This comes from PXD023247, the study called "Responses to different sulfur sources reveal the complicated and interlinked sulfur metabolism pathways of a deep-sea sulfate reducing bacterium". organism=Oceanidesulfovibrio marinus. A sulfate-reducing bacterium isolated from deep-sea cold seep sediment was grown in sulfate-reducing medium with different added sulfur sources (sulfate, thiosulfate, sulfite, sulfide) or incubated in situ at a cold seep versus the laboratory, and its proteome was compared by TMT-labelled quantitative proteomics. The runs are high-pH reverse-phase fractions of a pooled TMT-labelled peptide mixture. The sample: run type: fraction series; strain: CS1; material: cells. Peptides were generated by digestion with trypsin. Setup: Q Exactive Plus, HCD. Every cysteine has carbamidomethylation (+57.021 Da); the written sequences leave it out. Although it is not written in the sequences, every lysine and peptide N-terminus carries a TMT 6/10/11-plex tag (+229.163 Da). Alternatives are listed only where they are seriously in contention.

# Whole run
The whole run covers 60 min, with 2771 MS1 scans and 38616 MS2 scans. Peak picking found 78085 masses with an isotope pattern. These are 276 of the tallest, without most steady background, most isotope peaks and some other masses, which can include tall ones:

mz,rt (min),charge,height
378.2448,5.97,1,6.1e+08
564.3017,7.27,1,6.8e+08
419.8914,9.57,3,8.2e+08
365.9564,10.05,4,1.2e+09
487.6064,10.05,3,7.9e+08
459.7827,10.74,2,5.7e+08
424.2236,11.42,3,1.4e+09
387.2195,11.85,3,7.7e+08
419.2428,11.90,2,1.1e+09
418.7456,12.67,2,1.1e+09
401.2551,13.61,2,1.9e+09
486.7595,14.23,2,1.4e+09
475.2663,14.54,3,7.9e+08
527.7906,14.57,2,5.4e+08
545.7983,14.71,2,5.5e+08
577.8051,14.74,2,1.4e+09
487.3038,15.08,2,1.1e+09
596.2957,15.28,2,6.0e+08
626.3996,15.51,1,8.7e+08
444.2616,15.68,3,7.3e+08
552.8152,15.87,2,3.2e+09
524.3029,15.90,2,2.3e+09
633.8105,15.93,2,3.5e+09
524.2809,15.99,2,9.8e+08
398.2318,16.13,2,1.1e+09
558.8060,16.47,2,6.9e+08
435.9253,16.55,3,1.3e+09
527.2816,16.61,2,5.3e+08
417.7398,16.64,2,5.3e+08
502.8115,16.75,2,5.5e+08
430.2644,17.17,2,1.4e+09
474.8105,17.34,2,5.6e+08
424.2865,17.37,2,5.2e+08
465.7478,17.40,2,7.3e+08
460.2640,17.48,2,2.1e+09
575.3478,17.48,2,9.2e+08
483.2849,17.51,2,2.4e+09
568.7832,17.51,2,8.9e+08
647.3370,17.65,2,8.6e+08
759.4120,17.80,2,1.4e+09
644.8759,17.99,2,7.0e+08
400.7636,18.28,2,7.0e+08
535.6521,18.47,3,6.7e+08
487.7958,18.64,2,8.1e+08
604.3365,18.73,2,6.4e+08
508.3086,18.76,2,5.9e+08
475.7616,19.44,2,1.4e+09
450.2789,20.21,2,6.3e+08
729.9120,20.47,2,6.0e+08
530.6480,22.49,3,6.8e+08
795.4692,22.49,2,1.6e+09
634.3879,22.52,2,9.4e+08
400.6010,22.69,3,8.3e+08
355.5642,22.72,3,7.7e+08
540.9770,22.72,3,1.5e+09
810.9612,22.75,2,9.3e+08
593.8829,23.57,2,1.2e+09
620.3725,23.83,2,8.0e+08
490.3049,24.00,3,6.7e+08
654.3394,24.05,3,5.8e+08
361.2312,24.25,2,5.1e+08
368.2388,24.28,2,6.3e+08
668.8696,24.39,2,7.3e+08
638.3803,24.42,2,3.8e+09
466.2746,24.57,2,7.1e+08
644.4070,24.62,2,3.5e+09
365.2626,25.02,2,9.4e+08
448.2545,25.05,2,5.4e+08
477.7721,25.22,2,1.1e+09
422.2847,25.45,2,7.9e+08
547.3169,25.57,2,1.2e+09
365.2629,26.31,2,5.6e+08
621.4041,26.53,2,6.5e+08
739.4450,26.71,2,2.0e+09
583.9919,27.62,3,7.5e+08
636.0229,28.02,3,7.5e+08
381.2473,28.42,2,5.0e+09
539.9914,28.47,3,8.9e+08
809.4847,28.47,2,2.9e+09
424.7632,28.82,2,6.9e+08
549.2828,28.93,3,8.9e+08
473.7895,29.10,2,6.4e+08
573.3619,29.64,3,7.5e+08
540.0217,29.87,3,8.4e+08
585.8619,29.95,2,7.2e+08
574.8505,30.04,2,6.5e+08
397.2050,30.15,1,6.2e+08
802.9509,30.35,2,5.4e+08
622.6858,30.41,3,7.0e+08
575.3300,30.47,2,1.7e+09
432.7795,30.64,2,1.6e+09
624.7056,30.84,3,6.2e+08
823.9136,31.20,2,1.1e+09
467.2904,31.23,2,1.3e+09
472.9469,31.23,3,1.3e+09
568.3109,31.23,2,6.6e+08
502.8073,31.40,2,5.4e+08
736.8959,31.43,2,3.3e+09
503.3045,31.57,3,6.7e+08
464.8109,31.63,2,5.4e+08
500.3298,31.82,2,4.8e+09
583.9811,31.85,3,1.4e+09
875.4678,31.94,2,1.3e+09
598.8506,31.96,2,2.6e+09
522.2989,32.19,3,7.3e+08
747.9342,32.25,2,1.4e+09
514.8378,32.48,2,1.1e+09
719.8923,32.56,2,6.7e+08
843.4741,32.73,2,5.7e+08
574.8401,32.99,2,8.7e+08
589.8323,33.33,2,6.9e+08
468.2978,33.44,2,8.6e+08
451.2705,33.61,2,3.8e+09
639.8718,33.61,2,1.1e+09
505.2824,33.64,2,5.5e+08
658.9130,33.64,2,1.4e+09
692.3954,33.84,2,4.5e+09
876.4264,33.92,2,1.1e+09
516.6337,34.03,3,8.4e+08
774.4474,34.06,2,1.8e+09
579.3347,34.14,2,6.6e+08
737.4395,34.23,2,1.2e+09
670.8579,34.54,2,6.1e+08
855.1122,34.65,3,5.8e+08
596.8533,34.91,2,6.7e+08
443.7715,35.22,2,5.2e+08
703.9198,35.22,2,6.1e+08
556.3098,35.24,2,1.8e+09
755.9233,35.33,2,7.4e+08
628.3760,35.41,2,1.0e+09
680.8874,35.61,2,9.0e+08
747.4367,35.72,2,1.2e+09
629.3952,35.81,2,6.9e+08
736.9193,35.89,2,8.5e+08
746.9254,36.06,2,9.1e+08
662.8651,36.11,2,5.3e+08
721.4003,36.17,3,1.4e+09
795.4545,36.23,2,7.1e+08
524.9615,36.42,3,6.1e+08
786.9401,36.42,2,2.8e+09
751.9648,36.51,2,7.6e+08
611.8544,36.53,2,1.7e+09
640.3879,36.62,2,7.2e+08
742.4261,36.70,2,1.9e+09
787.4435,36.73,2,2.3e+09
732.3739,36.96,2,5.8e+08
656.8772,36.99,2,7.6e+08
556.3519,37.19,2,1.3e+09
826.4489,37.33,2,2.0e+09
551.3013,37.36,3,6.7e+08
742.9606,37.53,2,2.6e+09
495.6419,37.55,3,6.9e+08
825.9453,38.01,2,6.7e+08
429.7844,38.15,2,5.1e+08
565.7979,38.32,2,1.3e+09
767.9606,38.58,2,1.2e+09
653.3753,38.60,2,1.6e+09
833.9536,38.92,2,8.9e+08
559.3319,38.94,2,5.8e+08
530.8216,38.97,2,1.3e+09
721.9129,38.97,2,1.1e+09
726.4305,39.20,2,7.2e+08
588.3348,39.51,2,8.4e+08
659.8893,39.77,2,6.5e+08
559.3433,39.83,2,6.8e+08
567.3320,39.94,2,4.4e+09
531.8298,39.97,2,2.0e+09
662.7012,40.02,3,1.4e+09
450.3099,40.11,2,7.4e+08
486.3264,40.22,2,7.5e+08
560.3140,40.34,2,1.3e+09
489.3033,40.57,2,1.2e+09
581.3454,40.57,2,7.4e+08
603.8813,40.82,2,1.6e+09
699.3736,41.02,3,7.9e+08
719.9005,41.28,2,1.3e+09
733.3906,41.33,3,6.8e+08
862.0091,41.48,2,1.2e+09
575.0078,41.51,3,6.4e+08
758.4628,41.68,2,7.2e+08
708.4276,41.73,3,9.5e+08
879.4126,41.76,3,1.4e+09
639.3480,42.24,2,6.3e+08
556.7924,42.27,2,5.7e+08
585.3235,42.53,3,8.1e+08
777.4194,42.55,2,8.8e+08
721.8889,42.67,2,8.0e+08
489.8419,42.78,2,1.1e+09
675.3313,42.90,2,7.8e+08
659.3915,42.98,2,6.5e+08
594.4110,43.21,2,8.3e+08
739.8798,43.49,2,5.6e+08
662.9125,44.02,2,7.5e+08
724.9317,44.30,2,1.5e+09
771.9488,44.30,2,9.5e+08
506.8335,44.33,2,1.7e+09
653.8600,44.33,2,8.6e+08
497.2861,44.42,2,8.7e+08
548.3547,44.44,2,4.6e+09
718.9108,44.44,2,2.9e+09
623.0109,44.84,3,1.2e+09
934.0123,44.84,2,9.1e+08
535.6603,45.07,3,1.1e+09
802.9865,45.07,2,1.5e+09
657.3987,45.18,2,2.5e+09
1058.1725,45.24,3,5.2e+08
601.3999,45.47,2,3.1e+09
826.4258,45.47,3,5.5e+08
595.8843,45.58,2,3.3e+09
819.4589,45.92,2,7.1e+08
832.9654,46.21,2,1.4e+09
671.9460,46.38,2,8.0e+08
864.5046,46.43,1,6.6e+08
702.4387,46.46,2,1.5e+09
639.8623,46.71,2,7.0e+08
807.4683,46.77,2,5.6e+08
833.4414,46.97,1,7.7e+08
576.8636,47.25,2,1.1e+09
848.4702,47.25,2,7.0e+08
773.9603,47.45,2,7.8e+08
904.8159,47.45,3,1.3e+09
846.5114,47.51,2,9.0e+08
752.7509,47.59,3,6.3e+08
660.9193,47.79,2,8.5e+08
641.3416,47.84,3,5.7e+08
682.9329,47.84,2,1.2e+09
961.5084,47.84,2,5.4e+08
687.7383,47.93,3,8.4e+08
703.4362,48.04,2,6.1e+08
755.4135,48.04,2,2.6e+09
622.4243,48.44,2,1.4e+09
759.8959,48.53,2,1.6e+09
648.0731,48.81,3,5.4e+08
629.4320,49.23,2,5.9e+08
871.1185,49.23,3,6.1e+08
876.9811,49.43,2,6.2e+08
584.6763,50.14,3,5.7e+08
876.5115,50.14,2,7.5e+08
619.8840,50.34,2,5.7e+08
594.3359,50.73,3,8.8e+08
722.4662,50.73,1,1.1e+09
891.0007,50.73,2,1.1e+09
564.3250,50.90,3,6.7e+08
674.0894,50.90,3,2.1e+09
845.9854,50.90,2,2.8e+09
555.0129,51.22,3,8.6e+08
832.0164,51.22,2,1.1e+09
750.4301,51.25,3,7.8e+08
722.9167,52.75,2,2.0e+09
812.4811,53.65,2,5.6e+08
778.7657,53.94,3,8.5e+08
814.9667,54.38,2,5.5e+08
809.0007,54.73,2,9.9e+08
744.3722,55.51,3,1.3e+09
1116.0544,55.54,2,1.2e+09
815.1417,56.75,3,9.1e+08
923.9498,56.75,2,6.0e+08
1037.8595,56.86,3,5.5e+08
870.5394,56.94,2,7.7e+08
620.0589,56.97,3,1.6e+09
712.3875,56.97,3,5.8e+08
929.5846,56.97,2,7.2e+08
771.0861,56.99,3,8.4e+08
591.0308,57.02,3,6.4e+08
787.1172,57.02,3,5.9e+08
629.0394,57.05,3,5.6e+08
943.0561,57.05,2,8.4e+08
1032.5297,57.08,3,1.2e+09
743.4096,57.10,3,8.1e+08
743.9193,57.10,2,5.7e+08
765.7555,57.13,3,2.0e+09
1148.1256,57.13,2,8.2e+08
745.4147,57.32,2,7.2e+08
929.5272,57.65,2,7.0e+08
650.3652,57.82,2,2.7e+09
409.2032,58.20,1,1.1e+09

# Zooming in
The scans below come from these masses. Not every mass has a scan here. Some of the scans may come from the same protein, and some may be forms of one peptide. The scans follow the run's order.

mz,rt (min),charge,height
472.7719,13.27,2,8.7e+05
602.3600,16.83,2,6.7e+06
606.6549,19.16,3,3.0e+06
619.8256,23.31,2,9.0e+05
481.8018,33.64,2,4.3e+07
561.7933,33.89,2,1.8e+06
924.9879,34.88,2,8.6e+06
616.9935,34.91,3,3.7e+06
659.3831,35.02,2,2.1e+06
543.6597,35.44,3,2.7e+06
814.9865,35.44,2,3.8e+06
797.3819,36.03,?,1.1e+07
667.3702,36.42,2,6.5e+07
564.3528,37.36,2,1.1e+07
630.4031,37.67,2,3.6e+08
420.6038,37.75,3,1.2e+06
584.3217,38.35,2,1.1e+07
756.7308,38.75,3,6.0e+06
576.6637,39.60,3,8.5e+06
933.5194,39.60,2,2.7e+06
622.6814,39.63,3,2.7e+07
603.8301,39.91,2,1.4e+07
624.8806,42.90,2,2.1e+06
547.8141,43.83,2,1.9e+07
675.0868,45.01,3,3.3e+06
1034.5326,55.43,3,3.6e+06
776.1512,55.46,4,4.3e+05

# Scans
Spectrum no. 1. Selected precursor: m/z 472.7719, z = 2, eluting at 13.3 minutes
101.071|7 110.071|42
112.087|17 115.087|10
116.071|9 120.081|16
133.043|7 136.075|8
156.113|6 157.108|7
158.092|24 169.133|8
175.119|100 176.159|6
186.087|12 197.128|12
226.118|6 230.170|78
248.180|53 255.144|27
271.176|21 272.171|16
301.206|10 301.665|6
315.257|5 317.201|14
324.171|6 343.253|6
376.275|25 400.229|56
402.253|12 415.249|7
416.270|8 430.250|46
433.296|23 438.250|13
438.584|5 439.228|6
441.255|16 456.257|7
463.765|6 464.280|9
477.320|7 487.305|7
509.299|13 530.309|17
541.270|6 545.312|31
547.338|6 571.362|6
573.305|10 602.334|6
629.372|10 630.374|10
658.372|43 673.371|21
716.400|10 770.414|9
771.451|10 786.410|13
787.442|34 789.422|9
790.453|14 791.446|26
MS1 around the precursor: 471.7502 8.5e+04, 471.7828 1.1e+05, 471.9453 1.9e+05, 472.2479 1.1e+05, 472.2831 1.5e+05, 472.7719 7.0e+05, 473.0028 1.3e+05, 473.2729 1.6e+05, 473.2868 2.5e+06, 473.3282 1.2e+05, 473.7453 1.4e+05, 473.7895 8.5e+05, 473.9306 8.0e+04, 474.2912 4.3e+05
Best candidate: TVDGAPR
Confidence: fairly high, 95%
Assignments: 112.087 -> imm R-NH3, 157.108 -> y1-H2O, 158.092 -> y1-NH3, 175.119 -> y1, 226.118 -> int. GAP, 230.170 -> whole tag, 255.144 -> y2-NH3, 272.171 -> y2, 400.229 -> y4, 463.765 -> p-H2O++, 545.312 -> b3, 602.334 -> b4, 673.371 -> b5

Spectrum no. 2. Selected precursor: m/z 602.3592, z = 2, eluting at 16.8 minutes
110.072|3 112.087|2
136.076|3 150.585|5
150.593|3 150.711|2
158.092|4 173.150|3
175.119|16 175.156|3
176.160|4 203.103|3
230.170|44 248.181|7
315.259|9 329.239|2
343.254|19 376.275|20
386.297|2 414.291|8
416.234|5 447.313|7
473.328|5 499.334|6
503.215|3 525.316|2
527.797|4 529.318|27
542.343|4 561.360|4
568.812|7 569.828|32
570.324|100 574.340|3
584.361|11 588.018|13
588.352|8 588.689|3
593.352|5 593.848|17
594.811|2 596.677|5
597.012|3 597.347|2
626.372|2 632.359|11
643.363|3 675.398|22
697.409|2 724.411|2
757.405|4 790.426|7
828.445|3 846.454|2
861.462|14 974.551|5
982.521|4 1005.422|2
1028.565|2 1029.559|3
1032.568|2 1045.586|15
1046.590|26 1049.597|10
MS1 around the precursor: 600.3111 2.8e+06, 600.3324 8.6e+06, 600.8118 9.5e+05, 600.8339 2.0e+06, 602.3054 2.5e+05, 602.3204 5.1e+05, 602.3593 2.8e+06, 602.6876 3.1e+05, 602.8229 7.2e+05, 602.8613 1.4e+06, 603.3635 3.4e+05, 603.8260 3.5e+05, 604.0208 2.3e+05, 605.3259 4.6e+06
Best candidate: LADNNAK
Confidence: high, 99%
Assignments: 230.170 -> whole tag, 315.259 -> a1, 343.254 -> b1, 376.275 -> y1, 386.297 -> a2, 414.291 -> b2, 447.313 -> y2, 529.318 -> b3, 561.360 -> y3, 593.352 -> p-H2O++, 593.848 -> p-NH3++, 643.363 -> b4, 675.398 -> y4, 757.405 -> b5, 790.426 -> y5, 828.445 -> b6, 861.462 -> y6

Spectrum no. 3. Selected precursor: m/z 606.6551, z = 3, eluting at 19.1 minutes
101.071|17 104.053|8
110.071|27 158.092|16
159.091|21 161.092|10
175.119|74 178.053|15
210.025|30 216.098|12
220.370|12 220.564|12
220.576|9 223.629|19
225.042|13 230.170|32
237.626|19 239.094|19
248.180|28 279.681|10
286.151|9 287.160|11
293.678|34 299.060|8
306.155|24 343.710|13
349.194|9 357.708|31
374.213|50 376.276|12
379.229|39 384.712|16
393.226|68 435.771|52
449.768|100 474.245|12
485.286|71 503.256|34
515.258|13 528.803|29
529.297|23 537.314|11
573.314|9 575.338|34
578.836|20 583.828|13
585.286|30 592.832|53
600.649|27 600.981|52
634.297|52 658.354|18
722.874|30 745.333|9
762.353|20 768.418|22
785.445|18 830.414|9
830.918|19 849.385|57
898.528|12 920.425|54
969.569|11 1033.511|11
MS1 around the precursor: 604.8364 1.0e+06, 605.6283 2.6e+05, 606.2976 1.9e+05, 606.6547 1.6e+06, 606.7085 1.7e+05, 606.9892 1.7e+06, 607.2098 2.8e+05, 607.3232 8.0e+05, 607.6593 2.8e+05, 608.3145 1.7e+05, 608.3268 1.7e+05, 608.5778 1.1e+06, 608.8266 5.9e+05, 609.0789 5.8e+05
Best candidate: RAEQALASQMEAQR
Confidence: high, 99%
Assignments: 101.071 -> imm Q, 104.053 -> imm M, 158.092 -> y1-NH3, 175.119 -> y1, 216.098 -> int. SQ, 230.170 -> whole tag, 286.151 -> y2-NH3, 293.678 -> b3++, 349.194 -> b4-NH3++, 357.708 -> b4++, 374.213 -> y3, 384.712 -> b5-NH3++, 393.226 -> b5++, 449.768 -> b6++, 485.286 -> b7++, 503.256 -> y4, 528.803 -> b8++, 583.828 -> b9-H2O++, 592.832 -> b9++, 600.649 -> p-H2O+++, 600.981 -> p-NH3+++, 634.297 -> y5, 658.354 -> b10++, 722.874 -> b11++, 745.333 -> y6-NH3, 762.353 -> y6, 768.418 -> b5-NH3, 785.445 -> b5, 849.385 -> y7, 898.528 -> b6, 920.425 -> y8, 969.569 -> b7, 1033.511 -> y9

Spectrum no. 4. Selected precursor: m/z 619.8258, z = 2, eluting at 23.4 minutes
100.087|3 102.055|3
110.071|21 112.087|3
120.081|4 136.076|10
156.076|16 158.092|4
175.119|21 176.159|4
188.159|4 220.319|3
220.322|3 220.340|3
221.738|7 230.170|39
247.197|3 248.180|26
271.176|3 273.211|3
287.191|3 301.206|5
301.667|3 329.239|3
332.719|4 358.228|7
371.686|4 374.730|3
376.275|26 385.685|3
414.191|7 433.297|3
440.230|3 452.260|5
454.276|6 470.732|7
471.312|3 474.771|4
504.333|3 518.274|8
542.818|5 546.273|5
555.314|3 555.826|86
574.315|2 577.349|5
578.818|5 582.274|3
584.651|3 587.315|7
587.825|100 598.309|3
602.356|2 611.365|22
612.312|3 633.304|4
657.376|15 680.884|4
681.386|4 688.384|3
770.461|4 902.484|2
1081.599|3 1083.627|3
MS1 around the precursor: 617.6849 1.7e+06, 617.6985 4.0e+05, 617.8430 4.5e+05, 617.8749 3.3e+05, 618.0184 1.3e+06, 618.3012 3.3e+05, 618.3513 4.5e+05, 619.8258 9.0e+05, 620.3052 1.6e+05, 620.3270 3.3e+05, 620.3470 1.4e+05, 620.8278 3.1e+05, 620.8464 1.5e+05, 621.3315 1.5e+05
Best candidate: QLADLM(ox)M(ox)R
Confidence: fairly high, 90%
Assignments: 112.087 -> imm R-NH3, 158.092 -> y1-NH3, 175.119 -> y1, 230.170 -> whole tag, 358.228 -> b1, 471.312 -> b2, 518.274 -> y4-CH4SO, 582.274 -> y4, 587.825 -> p-CH4SO++, 633.304 -> y5-CH4SO, 657.376 -> b4, 770.461 -> b5

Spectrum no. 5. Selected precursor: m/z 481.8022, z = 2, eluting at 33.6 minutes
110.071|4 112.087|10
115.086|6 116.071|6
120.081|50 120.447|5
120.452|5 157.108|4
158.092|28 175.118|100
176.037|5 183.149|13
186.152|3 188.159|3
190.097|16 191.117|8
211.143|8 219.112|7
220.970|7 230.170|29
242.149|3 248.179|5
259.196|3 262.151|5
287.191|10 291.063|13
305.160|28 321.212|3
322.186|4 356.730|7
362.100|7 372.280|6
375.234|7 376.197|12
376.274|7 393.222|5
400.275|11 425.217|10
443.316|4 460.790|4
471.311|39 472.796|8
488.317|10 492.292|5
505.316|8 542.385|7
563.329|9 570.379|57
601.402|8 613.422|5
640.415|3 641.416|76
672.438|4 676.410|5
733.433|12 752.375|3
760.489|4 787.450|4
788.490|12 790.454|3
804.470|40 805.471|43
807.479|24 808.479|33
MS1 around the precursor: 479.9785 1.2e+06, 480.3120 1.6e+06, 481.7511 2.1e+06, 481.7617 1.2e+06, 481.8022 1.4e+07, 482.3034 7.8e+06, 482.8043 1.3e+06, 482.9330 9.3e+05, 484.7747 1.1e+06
Best candidate: GLAVAFR
Confidence: high, 99%
Assignments: 112.087 -> imm R-NH3, 120.081 -> imm F, 157.108 -> y1-H2O, 158.092 -> y1-NH3, 175.118 -> y1, 191.117 -> int. AF-CO, 219.112 -> int. AF, 230.170 -> whole tag, 242.149 -> int. AVA, 259.196 -> a1, 287.191 -> b1, 305.160 -> y2-NH3, 322.186 -> y2, 372.280 -> a2, 376.197 -> y3-NH3, 393.222 -> y3, 400.275 -> b2, 443.316 -> a3, 471.311 -> b3, 472.796 -> p-H2O++, 492.292 -> y4, 542.385 -> a4, 563.329 -> y5, 570.379 -> b4, 613.422 -> a5, 641.416 -> b5, 676.410 -> y6, 760.489 -> a6, 788.490 -> b6

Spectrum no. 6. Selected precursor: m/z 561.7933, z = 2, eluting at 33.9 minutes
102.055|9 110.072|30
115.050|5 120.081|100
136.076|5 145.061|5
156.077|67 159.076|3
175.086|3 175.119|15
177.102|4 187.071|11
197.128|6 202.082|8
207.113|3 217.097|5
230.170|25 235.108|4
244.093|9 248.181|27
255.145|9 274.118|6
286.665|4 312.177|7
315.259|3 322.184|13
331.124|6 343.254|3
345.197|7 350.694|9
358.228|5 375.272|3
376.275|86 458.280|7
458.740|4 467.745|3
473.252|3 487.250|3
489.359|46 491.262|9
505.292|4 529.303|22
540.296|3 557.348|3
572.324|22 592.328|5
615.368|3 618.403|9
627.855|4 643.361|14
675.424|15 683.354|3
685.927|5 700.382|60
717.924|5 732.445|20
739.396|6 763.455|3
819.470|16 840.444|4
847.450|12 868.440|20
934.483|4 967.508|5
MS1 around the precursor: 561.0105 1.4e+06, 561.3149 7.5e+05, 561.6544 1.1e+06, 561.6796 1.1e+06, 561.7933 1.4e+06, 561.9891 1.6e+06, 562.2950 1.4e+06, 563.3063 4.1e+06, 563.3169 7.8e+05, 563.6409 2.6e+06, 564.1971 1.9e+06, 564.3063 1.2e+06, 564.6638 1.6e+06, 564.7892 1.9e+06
Best candidate: QFSFEVH
Confidence: fairly high, 95%
Assignments: 102.055 -> imm E, 110.072 -> imm H, 120.081 -> imm F, 156.077 -> y1, 230.170 -> whole tag, 255.145 -> y2, 358.228 -> b1, 505.292 -> b2, 592.328 -> b3, 739.396 -> b4, 840.444 -> a5, 868.440 -> b5, 967.508 -> b6

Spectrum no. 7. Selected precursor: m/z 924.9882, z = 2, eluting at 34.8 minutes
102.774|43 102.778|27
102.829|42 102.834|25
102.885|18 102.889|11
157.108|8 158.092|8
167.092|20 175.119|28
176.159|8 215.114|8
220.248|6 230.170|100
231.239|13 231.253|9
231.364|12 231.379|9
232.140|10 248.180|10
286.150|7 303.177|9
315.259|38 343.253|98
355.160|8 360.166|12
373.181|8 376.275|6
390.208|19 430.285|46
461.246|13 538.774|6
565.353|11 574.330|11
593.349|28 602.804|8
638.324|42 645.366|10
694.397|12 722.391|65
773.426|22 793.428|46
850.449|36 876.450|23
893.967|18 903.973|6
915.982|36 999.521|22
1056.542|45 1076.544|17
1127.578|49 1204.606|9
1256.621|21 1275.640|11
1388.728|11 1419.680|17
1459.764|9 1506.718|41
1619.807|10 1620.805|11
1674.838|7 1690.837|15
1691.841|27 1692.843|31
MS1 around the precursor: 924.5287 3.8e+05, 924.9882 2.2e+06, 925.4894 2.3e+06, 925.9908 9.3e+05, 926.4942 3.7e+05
Best candidate: LSYEAGPEQALASAGR
Confidence: high, 99%
Assignments: 157.108 -> y1-H2O, 158.092 -> y1-NH3, 175.119 -> y1, 215.114 -> y2-NH3, 230.170 -> whole tag, 232.140 -> y2, 286.150 -> y3-NH3, 303.177 -> y3, 315.259 -> a1, 343.253 -> b1, 355.160 -> int. PEQ, 373.181 -> y4-NH3, 390.208 -> y4, 430.285 -> b2, 461.246 -> y5, 565.353 -> a3, 574.330 -> y6, 593.349 -> b3, 645.366 -> y7, 694.397 -> a4, 722.391 -> b4, 773.426 -> y8, 793.428 -> b5, 850.449 -> b6, 915.982 -> p-H2O++, 999.521 -> y10, 1056.542 -> y11, 1076.544 -> b8, 1127.578 -> y12, 1204.606 -> b9, 1256.621 -> y13, 1275.640 -> b10, 1388.728 -> b11, 1419.680 -> y14, 1459.764 -> b12, 1506.718 -> y15, 1674.838 -> b15

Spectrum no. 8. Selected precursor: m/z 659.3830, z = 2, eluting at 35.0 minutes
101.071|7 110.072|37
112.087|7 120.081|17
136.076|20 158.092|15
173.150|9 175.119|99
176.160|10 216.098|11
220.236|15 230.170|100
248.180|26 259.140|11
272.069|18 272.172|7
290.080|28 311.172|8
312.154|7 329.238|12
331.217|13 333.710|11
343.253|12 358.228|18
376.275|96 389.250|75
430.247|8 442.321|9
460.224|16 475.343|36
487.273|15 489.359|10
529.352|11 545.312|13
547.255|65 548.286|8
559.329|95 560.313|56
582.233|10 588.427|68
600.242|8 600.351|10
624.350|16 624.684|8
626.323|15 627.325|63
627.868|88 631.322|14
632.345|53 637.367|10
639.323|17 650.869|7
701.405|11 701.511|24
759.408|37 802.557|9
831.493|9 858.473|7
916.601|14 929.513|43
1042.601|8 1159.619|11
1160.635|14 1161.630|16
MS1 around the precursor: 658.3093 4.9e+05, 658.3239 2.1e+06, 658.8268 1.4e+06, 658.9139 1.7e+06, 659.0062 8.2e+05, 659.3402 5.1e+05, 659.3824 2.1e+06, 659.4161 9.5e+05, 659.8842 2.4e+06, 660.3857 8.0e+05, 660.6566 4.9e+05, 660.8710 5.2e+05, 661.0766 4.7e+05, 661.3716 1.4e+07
Best candidate: QEITLDLTR
Confidence: high, 99%
Assignments: 101.071 -> imm Q, 112.087 -> imm R-NH3, 158.092 -> y1-NH3, 175.119 -> y1, 230.170 -> whole tag, 259.140 -> y2-NH3, 358.228 -> b1, 389.250 -> y3, 487.273 -> b2, 600.351 -> b3, 650.869 -> p-NH3++, 701.405 -> b4, 831.493 -> y7, 929.513 -> b6, 1042.601 -> b7

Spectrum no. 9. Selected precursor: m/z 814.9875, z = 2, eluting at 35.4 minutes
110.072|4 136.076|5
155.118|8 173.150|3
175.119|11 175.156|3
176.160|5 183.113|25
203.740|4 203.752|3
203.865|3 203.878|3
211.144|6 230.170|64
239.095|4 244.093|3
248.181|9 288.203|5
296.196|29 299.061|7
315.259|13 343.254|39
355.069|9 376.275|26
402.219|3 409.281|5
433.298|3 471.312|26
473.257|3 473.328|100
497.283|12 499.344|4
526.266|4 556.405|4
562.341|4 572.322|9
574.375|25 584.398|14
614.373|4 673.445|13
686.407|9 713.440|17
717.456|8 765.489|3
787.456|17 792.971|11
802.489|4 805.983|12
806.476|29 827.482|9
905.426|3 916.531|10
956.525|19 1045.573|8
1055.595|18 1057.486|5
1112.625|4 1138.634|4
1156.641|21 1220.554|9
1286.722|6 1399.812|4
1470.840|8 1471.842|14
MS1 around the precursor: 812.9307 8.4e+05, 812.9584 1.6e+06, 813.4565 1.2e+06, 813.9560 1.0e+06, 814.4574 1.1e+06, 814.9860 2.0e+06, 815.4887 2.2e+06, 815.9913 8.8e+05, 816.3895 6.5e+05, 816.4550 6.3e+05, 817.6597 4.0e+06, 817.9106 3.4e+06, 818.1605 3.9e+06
Best candidate: LQLENEVTPK
Confidence: high, 99%
Assignments: 230.170 -> whole tag, 244.093 -> int. EN, 315.259 -> a1, 343.254 -> b1, 376.275 -> y1, 471.312 -> b2, 473.328 -> y2, 556.405 -> a3, 574.375 -> y3, 584.398 -> b3, 673.445 -> y4, 713.440 -> b4, 802.489 -> y5, 805.983 -> p-H2O++, 806.476 -> p-NH3++, 827.482 -> b5, 916.531 -> y6, 956.525 -> b6, 1045.573 -> y7, 1055.595 -> b7, 1138.634 -> b8-H2O, 1156.641 -> b8, 1286.722 -> y9

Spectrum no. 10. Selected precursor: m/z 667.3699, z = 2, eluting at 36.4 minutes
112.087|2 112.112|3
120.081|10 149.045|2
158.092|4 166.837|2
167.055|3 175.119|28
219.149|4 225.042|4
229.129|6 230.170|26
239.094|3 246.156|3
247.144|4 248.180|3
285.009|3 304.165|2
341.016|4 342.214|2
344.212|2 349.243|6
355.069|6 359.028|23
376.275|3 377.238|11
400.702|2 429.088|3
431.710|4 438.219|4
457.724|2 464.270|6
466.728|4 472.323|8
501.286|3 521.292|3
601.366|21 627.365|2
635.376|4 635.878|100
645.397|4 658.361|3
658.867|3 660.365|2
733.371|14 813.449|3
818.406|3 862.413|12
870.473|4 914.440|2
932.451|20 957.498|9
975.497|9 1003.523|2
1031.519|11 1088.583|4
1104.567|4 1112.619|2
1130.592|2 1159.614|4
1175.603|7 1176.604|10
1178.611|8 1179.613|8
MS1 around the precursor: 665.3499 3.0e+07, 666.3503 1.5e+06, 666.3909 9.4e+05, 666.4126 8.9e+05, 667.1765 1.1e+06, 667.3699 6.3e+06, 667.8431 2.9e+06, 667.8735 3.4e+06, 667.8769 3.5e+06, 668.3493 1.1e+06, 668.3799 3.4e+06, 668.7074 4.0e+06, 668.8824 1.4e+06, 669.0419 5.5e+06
Best candidate: FSGPDELIAR
Confidence: high, 99%
Assignments: 112.087 -> imm R-NH3, 120.081 -> imm F, 158.092 -> y1-NH3, 175.119 -> y1, 229.129 -> y2-NH3, 230.170 -> whole tag, 246.156 -> y2, 342.214 -> y3-NH3, 349.243 -> a1, 377.238 -> b1, 464.270 -> b2, 472.323 -> y4, 521.292 -> b3, 601.366 -> y5, 658.361 -> p-H2O++, 658.867 -> p-H2O++ 13C, 733.371 -> b5, 813.449 -> y7, 862.413 -> b6, 870.473 -> y8, 957.498 -> y9, 975.497 -> b7, 1088.583 -> b8, 1159.614 -> b9

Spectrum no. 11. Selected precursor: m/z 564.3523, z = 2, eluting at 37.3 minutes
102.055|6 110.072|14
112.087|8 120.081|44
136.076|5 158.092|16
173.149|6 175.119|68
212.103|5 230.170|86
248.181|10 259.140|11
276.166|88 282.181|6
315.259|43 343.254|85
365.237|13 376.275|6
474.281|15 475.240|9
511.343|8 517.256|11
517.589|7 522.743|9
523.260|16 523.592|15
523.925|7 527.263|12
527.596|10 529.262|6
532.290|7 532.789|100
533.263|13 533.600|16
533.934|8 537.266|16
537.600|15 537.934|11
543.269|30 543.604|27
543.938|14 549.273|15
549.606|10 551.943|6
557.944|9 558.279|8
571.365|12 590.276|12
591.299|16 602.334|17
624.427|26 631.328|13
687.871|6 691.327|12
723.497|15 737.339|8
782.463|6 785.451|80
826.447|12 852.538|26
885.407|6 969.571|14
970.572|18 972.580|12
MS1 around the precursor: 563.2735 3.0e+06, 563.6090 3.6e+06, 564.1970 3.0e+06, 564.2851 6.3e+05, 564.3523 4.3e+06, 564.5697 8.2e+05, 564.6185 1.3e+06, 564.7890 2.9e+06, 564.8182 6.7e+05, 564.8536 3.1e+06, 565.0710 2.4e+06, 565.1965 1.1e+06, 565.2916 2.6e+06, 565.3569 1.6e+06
Best candidate: LPALVETR
Confidence: high, 99%
Assignments: 102.055 -> imm E, 112.087 -> imm R-NH3, 158.092 -> y1-NH3, 175.119 -> y1, 230.170 -> whole tag, 259.140 -> y2-NH3, 276.166 -> y2, 282.181 -> int. PAL, 315.259 -> a1, 343.254 -> b1, 511.343 -> b3, 624.427 -> b4, 723.497 -> b5, 785.451 -> y7, 852.538 -> b6
Probably mixed in: CAETLFFDYHR, 3+, precursor 563.27. Ions: 475.240 -> y3, 590.276 -> b3, 691.327 -> b4, 737.339 -> y5

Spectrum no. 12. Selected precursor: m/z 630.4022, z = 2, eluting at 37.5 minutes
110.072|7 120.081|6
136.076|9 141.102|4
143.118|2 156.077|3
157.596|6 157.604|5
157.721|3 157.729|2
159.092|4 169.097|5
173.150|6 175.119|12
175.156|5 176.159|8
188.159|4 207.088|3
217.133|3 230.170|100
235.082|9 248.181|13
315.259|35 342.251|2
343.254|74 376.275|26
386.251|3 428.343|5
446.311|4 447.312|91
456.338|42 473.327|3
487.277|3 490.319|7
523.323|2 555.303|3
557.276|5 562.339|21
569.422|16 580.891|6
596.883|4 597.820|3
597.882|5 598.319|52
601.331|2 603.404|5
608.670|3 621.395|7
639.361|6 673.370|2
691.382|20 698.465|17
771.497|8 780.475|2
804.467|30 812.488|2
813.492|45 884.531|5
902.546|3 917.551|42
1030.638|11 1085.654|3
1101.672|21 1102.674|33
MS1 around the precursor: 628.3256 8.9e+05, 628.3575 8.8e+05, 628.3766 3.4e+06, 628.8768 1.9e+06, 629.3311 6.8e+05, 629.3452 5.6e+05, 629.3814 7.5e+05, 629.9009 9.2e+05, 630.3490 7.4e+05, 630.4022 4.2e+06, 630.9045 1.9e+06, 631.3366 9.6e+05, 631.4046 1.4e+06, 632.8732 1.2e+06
Best candidate: IILEDAK
Confidence: high, 99%
Assignments: 230.170 -> whole tag, 315.259 -> a1, 343.254 -> b1, 376.275 -> y1, 428.343 -> a2, 447.312 -> y2, 456.338 -> b2, 562.339 -> y3, 569.422 -> b3, 621.395 -> p-H2O++, 673.370 -> y4-H2O, 691.382 -> y4, 698.465 -> b4, 804.467 -> y5, 813.492 -> b5, 884.531 -> b6, 917.551 -> y6

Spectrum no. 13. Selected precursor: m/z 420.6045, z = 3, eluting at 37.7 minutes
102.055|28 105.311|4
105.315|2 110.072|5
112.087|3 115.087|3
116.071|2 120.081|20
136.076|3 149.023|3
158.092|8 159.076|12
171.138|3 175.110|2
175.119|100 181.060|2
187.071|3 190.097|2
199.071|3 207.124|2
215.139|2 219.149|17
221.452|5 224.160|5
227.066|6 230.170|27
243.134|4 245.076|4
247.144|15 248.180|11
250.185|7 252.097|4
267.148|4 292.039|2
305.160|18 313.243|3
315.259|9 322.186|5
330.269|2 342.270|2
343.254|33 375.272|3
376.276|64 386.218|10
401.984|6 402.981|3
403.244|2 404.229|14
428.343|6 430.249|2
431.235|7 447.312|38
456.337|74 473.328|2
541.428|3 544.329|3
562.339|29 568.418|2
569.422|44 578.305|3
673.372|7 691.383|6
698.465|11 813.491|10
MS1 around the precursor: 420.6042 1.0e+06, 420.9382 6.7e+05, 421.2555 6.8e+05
Same neutral mass as scan 12, at another charge and at about the same time. Recurring here: scan 12's b2, b3, b4, b5, y1, y2, y3 and y4.
Best candidate: IILEDAK
Confidence: high, 99%
Assignments: 102.055 -> imm E, 159.076 -> int. DA-CO, 187.071 -> int. DA, 215.139 -> int. LE-CO, 224.160 -> y2++, 227.066 -> int. ED-H2O, 230.170 -> whole tag, 243.134 -> int. LE, 245.076 -> int. ED, 315.259 -> a1, 343.254 -> b1, 376.276 -> y1, 428.343 -> a2, 447.312 -> y2, 456.337 -> b2, 541.428 -> a3, 544.329 -> y3-H2O, 562.339 -> y3, 569.422 -> b3, 673.372 -> y4-H2O, 691.383 -> y4, 698.465 -> b4, 813.491 -> b5

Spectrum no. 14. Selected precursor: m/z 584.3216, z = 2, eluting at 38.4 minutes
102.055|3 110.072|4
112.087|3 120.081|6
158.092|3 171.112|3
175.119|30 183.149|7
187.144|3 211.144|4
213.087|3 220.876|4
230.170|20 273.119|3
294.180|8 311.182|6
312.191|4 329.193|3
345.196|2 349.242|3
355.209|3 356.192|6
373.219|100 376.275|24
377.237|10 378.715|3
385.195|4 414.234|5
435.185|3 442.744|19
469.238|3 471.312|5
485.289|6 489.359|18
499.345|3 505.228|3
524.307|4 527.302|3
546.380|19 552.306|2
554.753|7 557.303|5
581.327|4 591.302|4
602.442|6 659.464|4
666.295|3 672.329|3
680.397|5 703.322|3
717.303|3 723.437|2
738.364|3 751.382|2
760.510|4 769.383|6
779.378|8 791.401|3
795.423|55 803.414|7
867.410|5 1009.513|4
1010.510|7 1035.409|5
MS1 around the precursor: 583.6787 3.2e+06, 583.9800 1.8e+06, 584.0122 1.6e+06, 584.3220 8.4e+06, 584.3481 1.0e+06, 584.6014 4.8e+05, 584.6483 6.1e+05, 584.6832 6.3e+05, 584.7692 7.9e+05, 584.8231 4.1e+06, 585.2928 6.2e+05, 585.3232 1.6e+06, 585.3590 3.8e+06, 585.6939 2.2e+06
Best candidate: FFGVDPTR
Confidence: high, 98%
Assignments: 112.087 -> imm R-NH3, 120.081 -> imm F, 158.092 -> y1-NH3, 175.119 -> y1, 213.087 -> int. DP, 230.170 -> whole tag, 349.242 -> a1, 355.209 -> y3-H2O, 356.192 -> y3-NH3, 373.219 -> y3, 377.237 -> b1, 524.307 -> b2, 581.327 -> b3, 680.397 -> b4, 791.401 -> y7, 795.423 -> b5

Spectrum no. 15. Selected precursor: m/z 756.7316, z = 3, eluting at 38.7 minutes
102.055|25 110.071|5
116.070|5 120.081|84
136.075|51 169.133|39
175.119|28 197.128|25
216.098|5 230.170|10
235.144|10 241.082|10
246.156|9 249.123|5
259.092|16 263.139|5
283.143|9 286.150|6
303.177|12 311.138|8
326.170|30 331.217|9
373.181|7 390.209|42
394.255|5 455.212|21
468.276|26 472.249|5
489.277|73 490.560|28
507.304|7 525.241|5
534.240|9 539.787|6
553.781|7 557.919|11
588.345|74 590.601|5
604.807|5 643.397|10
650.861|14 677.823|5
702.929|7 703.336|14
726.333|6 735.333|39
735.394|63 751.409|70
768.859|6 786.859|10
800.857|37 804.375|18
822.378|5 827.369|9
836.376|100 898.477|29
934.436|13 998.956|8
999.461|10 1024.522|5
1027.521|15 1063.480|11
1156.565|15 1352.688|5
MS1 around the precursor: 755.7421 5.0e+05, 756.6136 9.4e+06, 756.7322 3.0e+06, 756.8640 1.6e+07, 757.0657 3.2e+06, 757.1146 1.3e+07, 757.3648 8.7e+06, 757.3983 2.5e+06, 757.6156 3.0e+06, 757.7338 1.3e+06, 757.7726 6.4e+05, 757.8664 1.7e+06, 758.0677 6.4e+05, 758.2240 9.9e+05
Best candidate: AEKPEATDFWLM(ox)EAR
Confidence: fairly high, 90%
Assignments: 102.055 -> imm E, 120.081 -> imm F, 175.119 -> y1, 230.170 -> whole tag, 246.156 -> y2, 394.255 -> b3++, 507.304 -> b5++, 650.861 -> b8++, 735.394 -> p-CH4SO+++, 804.375 -> y6-NH3

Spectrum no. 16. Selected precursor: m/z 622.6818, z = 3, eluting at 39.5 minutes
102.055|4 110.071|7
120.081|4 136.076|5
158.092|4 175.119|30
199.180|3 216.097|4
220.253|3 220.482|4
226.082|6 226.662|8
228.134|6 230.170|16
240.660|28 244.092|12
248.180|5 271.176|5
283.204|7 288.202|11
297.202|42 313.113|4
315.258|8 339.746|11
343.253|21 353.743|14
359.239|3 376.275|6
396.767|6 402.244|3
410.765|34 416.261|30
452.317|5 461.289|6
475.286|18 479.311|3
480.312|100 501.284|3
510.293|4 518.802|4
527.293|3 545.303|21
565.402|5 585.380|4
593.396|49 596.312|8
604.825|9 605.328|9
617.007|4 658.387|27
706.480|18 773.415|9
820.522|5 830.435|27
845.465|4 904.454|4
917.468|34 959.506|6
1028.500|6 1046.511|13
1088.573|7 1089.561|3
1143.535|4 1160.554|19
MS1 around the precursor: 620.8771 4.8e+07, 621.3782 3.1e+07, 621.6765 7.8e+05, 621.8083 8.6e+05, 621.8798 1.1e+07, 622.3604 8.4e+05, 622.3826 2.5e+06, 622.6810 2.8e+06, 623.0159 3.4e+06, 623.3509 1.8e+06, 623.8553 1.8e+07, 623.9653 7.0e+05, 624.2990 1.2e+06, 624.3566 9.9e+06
Best candidate: IHLLNESGDLEGALR
Confidence: high, 99%
Assignments: 102.055 -> imm E, 110.071 -> imm H, 158.092 -> y1-NH3, 175.119 -> y1, 216.097 -> int. NE-CO, 226.082 -> int. NE-H2O, 228.134 -> int. LN, 230.170 -> whole tag, 240.660 -> b2++, 244.092 -> int. NE, 271.176 -> y2-NH3, 288.202 -> y2, 297.202 -> b3++, 315.258 -> a1, 343.253 -> b1, 353.743 -> b4++, 359.239 -> y3, 410.765 -> b5++, 416.261 -> y4, 452.317 -> a2, 475.286 -> b6++, 480.312 -> b2, 510.293 -> b7-NH3++, 518.802 -> b7++, 527.293 -> y5-H2O, 545.303 -> y5, 565.402 -> a3, 593.396 -> b3, 596.312 -> b9-NH3++, 604.825 -> b9++, 605.328 -> b9++ 13C, 617.007 -> p-NH3+++, 658.387 -> y6, 706.480 -> b4, 773.415 -> y7, 820.522 -> b5, 830.435 -> y8, 917.468 -> y9, 1028.500 -> y10-H2O, 1046.511 -> y10, 1143.535 -> y11-NH3, 1160.554 -> y11

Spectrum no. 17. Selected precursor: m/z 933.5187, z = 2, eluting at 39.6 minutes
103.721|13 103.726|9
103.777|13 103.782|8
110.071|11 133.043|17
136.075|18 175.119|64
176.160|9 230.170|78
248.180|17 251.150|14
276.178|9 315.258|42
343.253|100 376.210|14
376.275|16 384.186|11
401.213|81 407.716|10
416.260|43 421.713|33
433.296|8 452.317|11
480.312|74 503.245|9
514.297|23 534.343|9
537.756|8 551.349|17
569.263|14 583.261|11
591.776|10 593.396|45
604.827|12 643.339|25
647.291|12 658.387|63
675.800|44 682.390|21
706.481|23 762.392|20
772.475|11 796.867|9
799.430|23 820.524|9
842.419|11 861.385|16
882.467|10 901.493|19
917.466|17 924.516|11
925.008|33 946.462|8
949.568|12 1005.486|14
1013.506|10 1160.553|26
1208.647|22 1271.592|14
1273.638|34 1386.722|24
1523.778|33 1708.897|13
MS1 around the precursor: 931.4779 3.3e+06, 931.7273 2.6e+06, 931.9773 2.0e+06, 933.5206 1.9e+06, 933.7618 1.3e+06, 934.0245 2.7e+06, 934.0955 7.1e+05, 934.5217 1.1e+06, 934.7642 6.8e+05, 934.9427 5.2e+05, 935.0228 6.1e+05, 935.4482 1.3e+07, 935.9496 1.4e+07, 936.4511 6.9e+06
The same neutral mass as scan 16, in a different charge state and at about the same time. The peaks in common include scan 16's b4, b5, b9++, y1, y4, y6, y9 and y11.
Best candidate: IHLLNESGDLEGALR
Confidence: high, 99%
Assignments: 110.071 -> imm H, 175.119 -> y1, 230.170 -> whole tag, 251.150 -> int. HL, 315.258 -> a1, 343.253 -> b1, 416.260 -> y4, 452.317 -> a2, 480.312 -> b2, 593.396 -> b3, 604.827 -> b9++, 658.387 -> y6, 706.481 -> b4, 762.392 -> y14++, 820.524 -> b5, 917.466 -> y9, 924.516 -> p-H2O++, 925.008 -> p-NH3++, 949.568 -> b6, 1160.553 -> y11, 1208.647 -> b9, 1273.638 -> y12, 1386.722 -> y13, 1523.778 -> y14

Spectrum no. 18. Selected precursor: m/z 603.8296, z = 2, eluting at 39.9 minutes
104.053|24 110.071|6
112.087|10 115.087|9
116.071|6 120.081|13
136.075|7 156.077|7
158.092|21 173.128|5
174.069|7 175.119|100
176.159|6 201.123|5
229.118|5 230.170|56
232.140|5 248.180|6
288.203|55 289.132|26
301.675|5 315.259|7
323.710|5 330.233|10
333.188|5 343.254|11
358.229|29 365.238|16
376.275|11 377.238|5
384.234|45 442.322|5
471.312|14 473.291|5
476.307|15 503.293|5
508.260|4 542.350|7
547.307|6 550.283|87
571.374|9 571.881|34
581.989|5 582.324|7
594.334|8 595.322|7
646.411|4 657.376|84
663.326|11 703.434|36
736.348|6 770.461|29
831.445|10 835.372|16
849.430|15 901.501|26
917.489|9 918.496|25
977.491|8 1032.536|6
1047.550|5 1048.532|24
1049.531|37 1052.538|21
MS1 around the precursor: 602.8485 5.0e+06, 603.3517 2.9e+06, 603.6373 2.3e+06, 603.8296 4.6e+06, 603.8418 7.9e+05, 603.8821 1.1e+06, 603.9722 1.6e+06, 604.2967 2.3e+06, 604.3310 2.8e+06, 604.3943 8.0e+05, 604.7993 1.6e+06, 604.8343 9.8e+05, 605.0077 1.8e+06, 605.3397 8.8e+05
Relative to scan 4, the neutral mass is about 31.99 Da lighter. Recurring here: that scan's b1, b2, b4, b5 and y1. Moved by the same mass: that scan's y4 to 550.283.
Best candidate: QLADLMMR
Confidence: high, 99%
Assignments: 104.053 -> imm M, 112.087 -> imm R-NH3, 158.092 -> y1-NH3, 175.119 -> y1, 201.123 -> int. DL-CO, 229.118 -> int. DL, 230.170 -> whole tag, 289.132 -> y2-NH3, 330.233 -> a1, 358.229 -> b1, 471.312 -> b2, 542.350 -> b3, 550.283 -> y4, 595.322 -> p-NH3++, 657.376 -> b4, 736.348 -> y6, 770.461 -> b5, 849.430 -> y7, 901.501 -> b6, 1032.536 -> b7

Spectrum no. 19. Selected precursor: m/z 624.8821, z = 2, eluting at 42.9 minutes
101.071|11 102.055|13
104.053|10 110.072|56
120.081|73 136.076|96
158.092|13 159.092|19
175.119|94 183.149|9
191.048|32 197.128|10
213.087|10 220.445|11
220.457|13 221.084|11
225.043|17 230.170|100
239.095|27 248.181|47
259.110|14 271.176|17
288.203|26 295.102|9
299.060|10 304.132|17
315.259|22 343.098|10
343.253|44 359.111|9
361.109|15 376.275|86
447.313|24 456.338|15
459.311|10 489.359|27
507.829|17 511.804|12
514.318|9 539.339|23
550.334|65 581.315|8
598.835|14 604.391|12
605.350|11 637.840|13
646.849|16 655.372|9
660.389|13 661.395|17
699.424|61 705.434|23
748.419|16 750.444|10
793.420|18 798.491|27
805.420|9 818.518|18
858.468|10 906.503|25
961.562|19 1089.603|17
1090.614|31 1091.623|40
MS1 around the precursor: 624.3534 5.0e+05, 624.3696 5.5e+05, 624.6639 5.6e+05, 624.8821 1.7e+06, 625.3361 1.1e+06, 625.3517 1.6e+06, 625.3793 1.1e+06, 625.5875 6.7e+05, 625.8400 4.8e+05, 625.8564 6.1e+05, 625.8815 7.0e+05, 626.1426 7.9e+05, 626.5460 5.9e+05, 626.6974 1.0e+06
Best candidate: LLAGDVYLR
Confidence: high, 99%
Assignments: 136.076 -> imm Y, 158.092 -> y1-NH3, 175.119 -> y1, 230.170 -> whole tag, 271.176 -> y2-NH3, 288.203 -> y2, 315.259 -> a1, 343.253 -> b1, 456.338 -> b2, 550.334 -> y4, 699.424 -> b5, 793.420 -> y7, 798.491 -> b6, 906.503 -> y8, 961.562 -> b7

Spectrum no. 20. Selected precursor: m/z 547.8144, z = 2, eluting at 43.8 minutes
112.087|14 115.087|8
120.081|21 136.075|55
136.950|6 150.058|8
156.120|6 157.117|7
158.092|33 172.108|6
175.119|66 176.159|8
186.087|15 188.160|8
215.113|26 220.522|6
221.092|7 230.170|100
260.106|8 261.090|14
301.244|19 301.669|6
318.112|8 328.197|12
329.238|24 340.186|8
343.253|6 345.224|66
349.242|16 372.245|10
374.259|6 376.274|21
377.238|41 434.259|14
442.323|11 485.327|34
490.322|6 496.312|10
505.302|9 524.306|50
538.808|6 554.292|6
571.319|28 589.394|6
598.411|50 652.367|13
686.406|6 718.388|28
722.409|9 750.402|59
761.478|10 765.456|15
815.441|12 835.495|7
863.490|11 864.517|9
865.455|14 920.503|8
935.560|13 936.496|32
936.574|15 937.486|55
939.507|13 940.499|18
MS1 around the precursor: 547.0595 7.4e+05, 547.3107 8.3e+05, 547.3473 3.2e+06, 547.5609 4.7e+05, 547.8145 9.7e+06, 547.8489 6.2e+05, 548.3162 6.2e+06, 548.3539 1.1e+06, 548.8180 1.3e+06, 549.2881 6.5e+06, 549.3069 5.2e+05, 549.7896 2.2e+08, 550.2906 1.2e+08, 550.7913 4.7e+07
Best candidate: FFPELGR
Confidence: fairly high, 95%
Assignments: 112.087 -> imm R-NH3, 120.081 -> imm F, 158.092 -> y1-NH3, 175.119 -> y1, 215.113 -> y2-NH3, 230.170 -> whole tag, 328.197 -> y3-NH3, 340.186 -> int. PEL, 345.224 -> y3, 349.242 -> a1, 377.238 -> b1, 496.312 -> a2, 524.306 -> b2, 538.808 -> p-H2O++, 554.292 -> y5-NH3, 571.319 -> y5, 718.388 -> y6, 722.409 -> a4, 750.402 -> b4, 835.495 -> a5, 863.490 -> b5, 920.503 -> b6

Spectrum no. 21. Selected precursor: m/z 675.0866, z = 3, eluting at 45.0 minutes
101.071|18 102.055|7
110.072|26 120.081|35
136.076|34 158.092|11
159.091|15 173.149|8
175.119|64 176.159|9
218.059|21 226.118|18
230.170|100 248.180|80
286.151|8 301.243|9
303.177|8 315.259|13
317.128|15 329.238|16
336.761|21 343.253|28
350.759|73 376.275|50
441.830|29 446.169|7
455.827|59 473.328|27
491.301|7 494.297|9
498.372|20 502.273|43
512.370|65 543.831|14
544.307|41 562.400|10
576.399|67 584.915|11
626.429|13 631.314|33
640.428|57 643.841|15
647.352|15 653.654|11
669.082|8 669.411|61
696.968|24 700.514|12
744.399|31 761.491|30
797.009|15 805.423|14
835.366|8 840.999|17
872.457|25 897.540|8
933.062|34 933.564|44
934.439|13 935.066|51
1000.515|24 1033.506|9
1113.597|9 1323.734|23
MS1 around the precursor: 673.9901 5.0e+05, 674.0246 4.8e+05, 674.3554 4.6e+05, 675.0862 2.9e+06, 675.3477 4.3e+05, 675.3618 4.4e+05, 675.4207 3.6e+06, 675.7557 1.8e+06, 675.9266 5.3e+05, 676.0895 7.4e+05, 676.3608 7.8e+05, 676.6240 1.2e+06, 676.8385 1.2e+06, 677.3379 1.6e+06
Best candidate: LKPLLQQLEAQQR
Confidence: high, 99%
Assignments: 101.071 -> imm Q, 102.055 -> imm E, 158.092 -> y1-NH3, 175.119 -> y1, 230.170 -> whole tag, 286.151 -> y2-NH3, 303.177 -> y2, 315.259 -> a1, 343.253 -> b1, 350.759 -> b2++, 455.827 -> b4++, 502.273 -> y4, 512.370 -> b5++, 576.399 -> b6++, 631.314 -> y5, 640.428 -> b7++, 669.082 -> p-H2O+++, 669.411 -> p-NH3+++, 696.968 -> b8++, 700.514 -> b2, 744.399 -> y6, 761.491 -> b9++, 797.009 -> b10++, 840.999 -> y12++, 872.457 -> y7, 1000.515 -> y8, 1113.597 -> y9, 1323.734 -> y11

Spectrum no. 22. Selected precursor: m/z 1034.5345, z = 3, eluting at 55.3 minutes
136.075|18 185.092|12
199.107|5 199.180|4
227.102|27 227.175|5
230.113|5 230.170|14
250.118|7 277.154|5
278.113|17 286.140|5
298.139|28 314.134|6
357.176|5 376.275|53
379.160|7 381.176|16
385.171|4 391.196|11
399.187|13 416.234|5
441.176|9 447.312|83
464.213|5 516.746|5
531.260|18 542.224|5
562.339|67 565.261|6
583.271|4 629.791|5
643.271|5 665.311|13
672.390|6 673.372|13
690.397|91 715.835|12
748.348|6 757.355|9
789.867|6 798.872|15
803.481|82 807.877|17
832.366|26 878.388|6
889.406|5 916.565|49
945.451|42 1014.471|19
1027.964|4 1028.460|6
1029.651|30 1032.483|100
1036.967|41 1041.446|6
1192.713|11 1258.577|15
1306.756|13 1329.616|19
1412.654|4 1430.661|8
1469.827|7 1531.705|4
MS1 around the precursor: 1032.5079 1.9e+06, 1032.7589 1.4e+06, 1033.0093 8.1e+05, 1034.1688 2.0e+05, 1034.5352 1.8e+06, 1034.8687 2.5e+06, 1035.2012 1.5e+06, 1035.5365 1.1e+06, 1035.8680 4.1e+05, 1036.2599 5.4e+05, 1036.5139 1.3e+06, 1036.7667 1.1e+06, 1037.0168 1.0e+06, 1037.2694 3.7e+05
Best candidate: ADDWDLSPEATTTYNYLLLQDAK
Confidence: high, 99%
Assignments: 136.075 -> imm Y, 185.092 -> int. SP, 199.107 -> int. PE-CO, 199.180 -> int. LL-CO, 227.102 -> int. PE, 227.175 -> int. LL, 230.170 -> whole tag, 250.118 -> int. YN-CO, 277.154 -> int. YL, 278.113 -> int. YN, 298.139 -> int. PEA, 314.134 -> int. SPE, 357.176 -> int. LQD, 376.275 -> y1, 379.160 -> int. TYN, 385.171 -> int. SPEA, 391.196 -> int. NYL, 399.187 -> int. PEAT, 416.234 -> b2, 441.176 -> int. YNY, 447.312 -> y2, 531.260 -> b3, 542.224 -> int. TYNY, 562.339 -> y3, 672.390 -> y4-H2O, 673.372 -> y4-NH3, 690.397 -> y4, 803.481 -> y5, 832.366 -> b5, 916.565 -> y6, 945.451 -> b6, 1014.471 -> b7-H2O, 1029.651 -> y7, 1032.483 -> b7, 1192.713 -> y8, 1258.577 -> b9, 1306.756 -> y9, 1329.616 -> b10, 1412.654 -> b11-H2O, 1430.661 -> b11, 1469.827 -> y10, 1531.705 -> b12

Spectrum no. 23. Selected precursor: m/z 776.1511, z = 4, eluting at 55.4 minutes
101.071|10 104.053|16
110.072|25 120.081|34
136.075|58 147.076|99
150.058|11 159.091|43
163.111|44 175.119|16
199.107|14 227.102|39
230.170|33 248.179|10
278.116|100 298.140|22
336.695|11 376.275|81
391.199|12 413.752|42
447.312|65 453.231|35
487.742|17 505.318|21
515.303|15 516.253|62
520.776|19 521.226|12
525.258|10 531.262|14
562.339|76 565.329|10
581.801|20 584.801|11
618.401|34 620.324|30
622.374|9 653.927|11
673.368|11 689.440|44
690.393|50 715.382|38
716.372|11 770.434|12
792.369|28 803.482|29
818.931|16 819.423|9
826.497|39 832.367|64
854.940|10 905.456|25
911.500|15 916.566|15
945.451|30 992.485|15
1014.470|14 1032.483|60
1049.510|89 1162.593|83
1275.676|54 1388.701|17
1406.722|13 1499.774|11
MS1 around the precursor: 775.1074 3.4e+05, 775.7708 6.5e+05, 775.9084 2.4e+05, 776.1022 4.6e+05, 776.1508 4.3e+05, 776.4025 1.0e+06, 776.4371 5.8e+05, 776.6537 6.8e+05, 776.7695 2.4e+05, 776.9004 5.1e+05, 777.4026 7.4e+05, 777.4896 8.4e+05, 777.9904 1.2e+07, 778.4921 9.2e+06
The same neutral mass as scan 22, at another charge and at about the same time. Shared peaks include that scan's b6, b7, y1, y2, y3, y4, y5 and y6.
Best candidate: ADDWDLSPEATTTYNYLLLQDAK
Confidence: fairly high, 90%
Assignments: 101.071 -> imm Q, 136.075 -> imm Y, 159.091 -> imm W, 230.170 -> whole tag, 298.140 -> int. PEA, 336.695 -> y4-H2O++, 376.275 -> y1, 391.199 -> int. NYL, 447.312 -> y2, 531.262 -> b3, 562.339 -> y3, 673.368 -> y4-NH3, 690.393 -> y4, 803.482 -> y5, 832.367 -> b5, 916.566 -> y6, 945.451 -> b6, 1014.470 -> b7-H2O, 1032.483 -> b7

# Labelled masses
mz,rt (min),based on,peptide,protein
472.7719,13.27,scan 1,TVDGAPR,histidine kinase (A0ABX6NKB4)
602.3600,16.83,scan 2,LADNNAK,Uncharacterized protein (A0ABX6NF17)
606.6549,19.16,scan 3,RAEQALASQMEAQR,histidine kinase (A0ABX6NKB4)
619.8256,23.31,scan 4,QLADLM(ox)M(ox)R,Tetratricopeptide repeat protein (A0ABX6NCG9)
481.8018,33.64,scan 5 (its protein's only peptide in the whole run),GLAVAFR,Tetratricopeptide repeat protein (A0ABX6NKH8) (rests on one peptide)
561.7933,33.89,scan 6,QFSFEVH,Riboflavin biosynthesis protein (A0A6M4XED9)
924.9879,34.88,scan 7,LSYEAGPEQALASAGR,panB
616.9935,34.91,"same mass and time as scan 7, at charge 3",LSYEAGPEQALASAGR,panB
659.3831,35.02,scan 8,QEITLDLTR,Riboflavin biosynthesis protein (A0A6M4XED9)
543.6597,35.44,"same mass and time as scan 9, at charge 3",LQLENEVTPK,Riboflavin biosynthesis protein (A0A6M4XED9)
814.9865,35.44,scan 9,LQLENEVTPK,Riboflavin biosynthesis protein (A0A6M4XED9)
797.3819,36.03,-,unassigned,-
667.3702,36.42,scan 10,FSGPDELIAR,Riboflavin biosynthesis protein (A0A6M4XED9)
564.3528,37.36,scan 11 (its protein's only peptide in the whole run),LPALVETR,STAS domain-containing protein (A0A6P1ZLS5) (rests on one peptide)
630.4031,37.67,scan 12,IILEDAK,panB
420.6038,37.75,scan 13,IILEDAK,panB
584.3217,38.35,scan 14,FFGVDPTR,histidine kinase (A0ABX6NKB4)
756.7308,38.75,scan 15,AEKPEATDFWLM(ox)EAR,Tetratricopeptide repeat protein (A0ABX6NCG9)
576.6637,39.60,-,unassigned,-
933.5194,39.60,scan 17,IHLLNESGDLEGALR,Tetratricopeptide repeat protein (A0ABX6NCG9)
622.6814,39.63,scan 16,IHLLNESGDLEGALR,Tetratricopeptide repeat protein (A0ABX6NCG9)
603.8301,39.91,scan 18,QLADLMMR,Tetratricopeptide repeat protein (A0ABX6NCG9)
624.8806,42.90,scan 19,LLAGDVYLR,Uncharacterized protein (A0ABX6NF17)
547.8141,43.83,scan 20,FFPELGR,histidine kinase (A0ABX6NKB4)
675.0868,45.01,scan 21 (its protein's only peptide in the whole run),LKPLLQQLEAQQR,DUF3987 domain-containing protein (A0ABX6NFW2) (rests on one peptide)
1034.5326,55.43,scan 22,ADDWDLSPEATTTYNYLLLQDAK,Tetratricopeptide repeat protein (A0ABX6NCG9)
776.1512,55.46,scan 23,ADDWDLSPEATTTYNYLLLQDAK,Tetratricopeptide repeat protein (A0ABX6NCG9)

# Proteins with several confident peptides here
- Scans 1, 3, 14 and 20: 4 peptides of histidine kinase (E8L03_20330, A0ABX6NKB4). These scans cover residues 34-47, 76-83, 248-254 and 575-581 of its 804 residues.
- Scans 2 and 19: 2 peptides of Uncharacterized protein (E8L03_05105, A0ABX6NF17). These scans cover residues 190-198 and 219-225 of its 242 residues.
- Scans 4, 15, 16, 17, 18, 22 and 23: 4 peptides of Tetratricopeptide repeat protein (E8L03_04855, A0ABX6NCG9). These scans cover residues 40-62, 157-164, 359-373 and 380-394 of its 569 residues.
- Scans 6, 8, 9 and 10: 4 peptides of Riboflavin biosynthesis protein (DQK91_03185, A0A6M4XED9). These scans cover residues 8-16, 212-221, 252-258 and 285-294 of its 313 residues.
- Scans 7, 12 and 13: 2 peptides of 3-methyl-2-oxobutanoate hydroxymethyltransferase (panB, A0A6P1Z9Z6). These scans cover residues 88-103 and 164-170 of its 276 residues.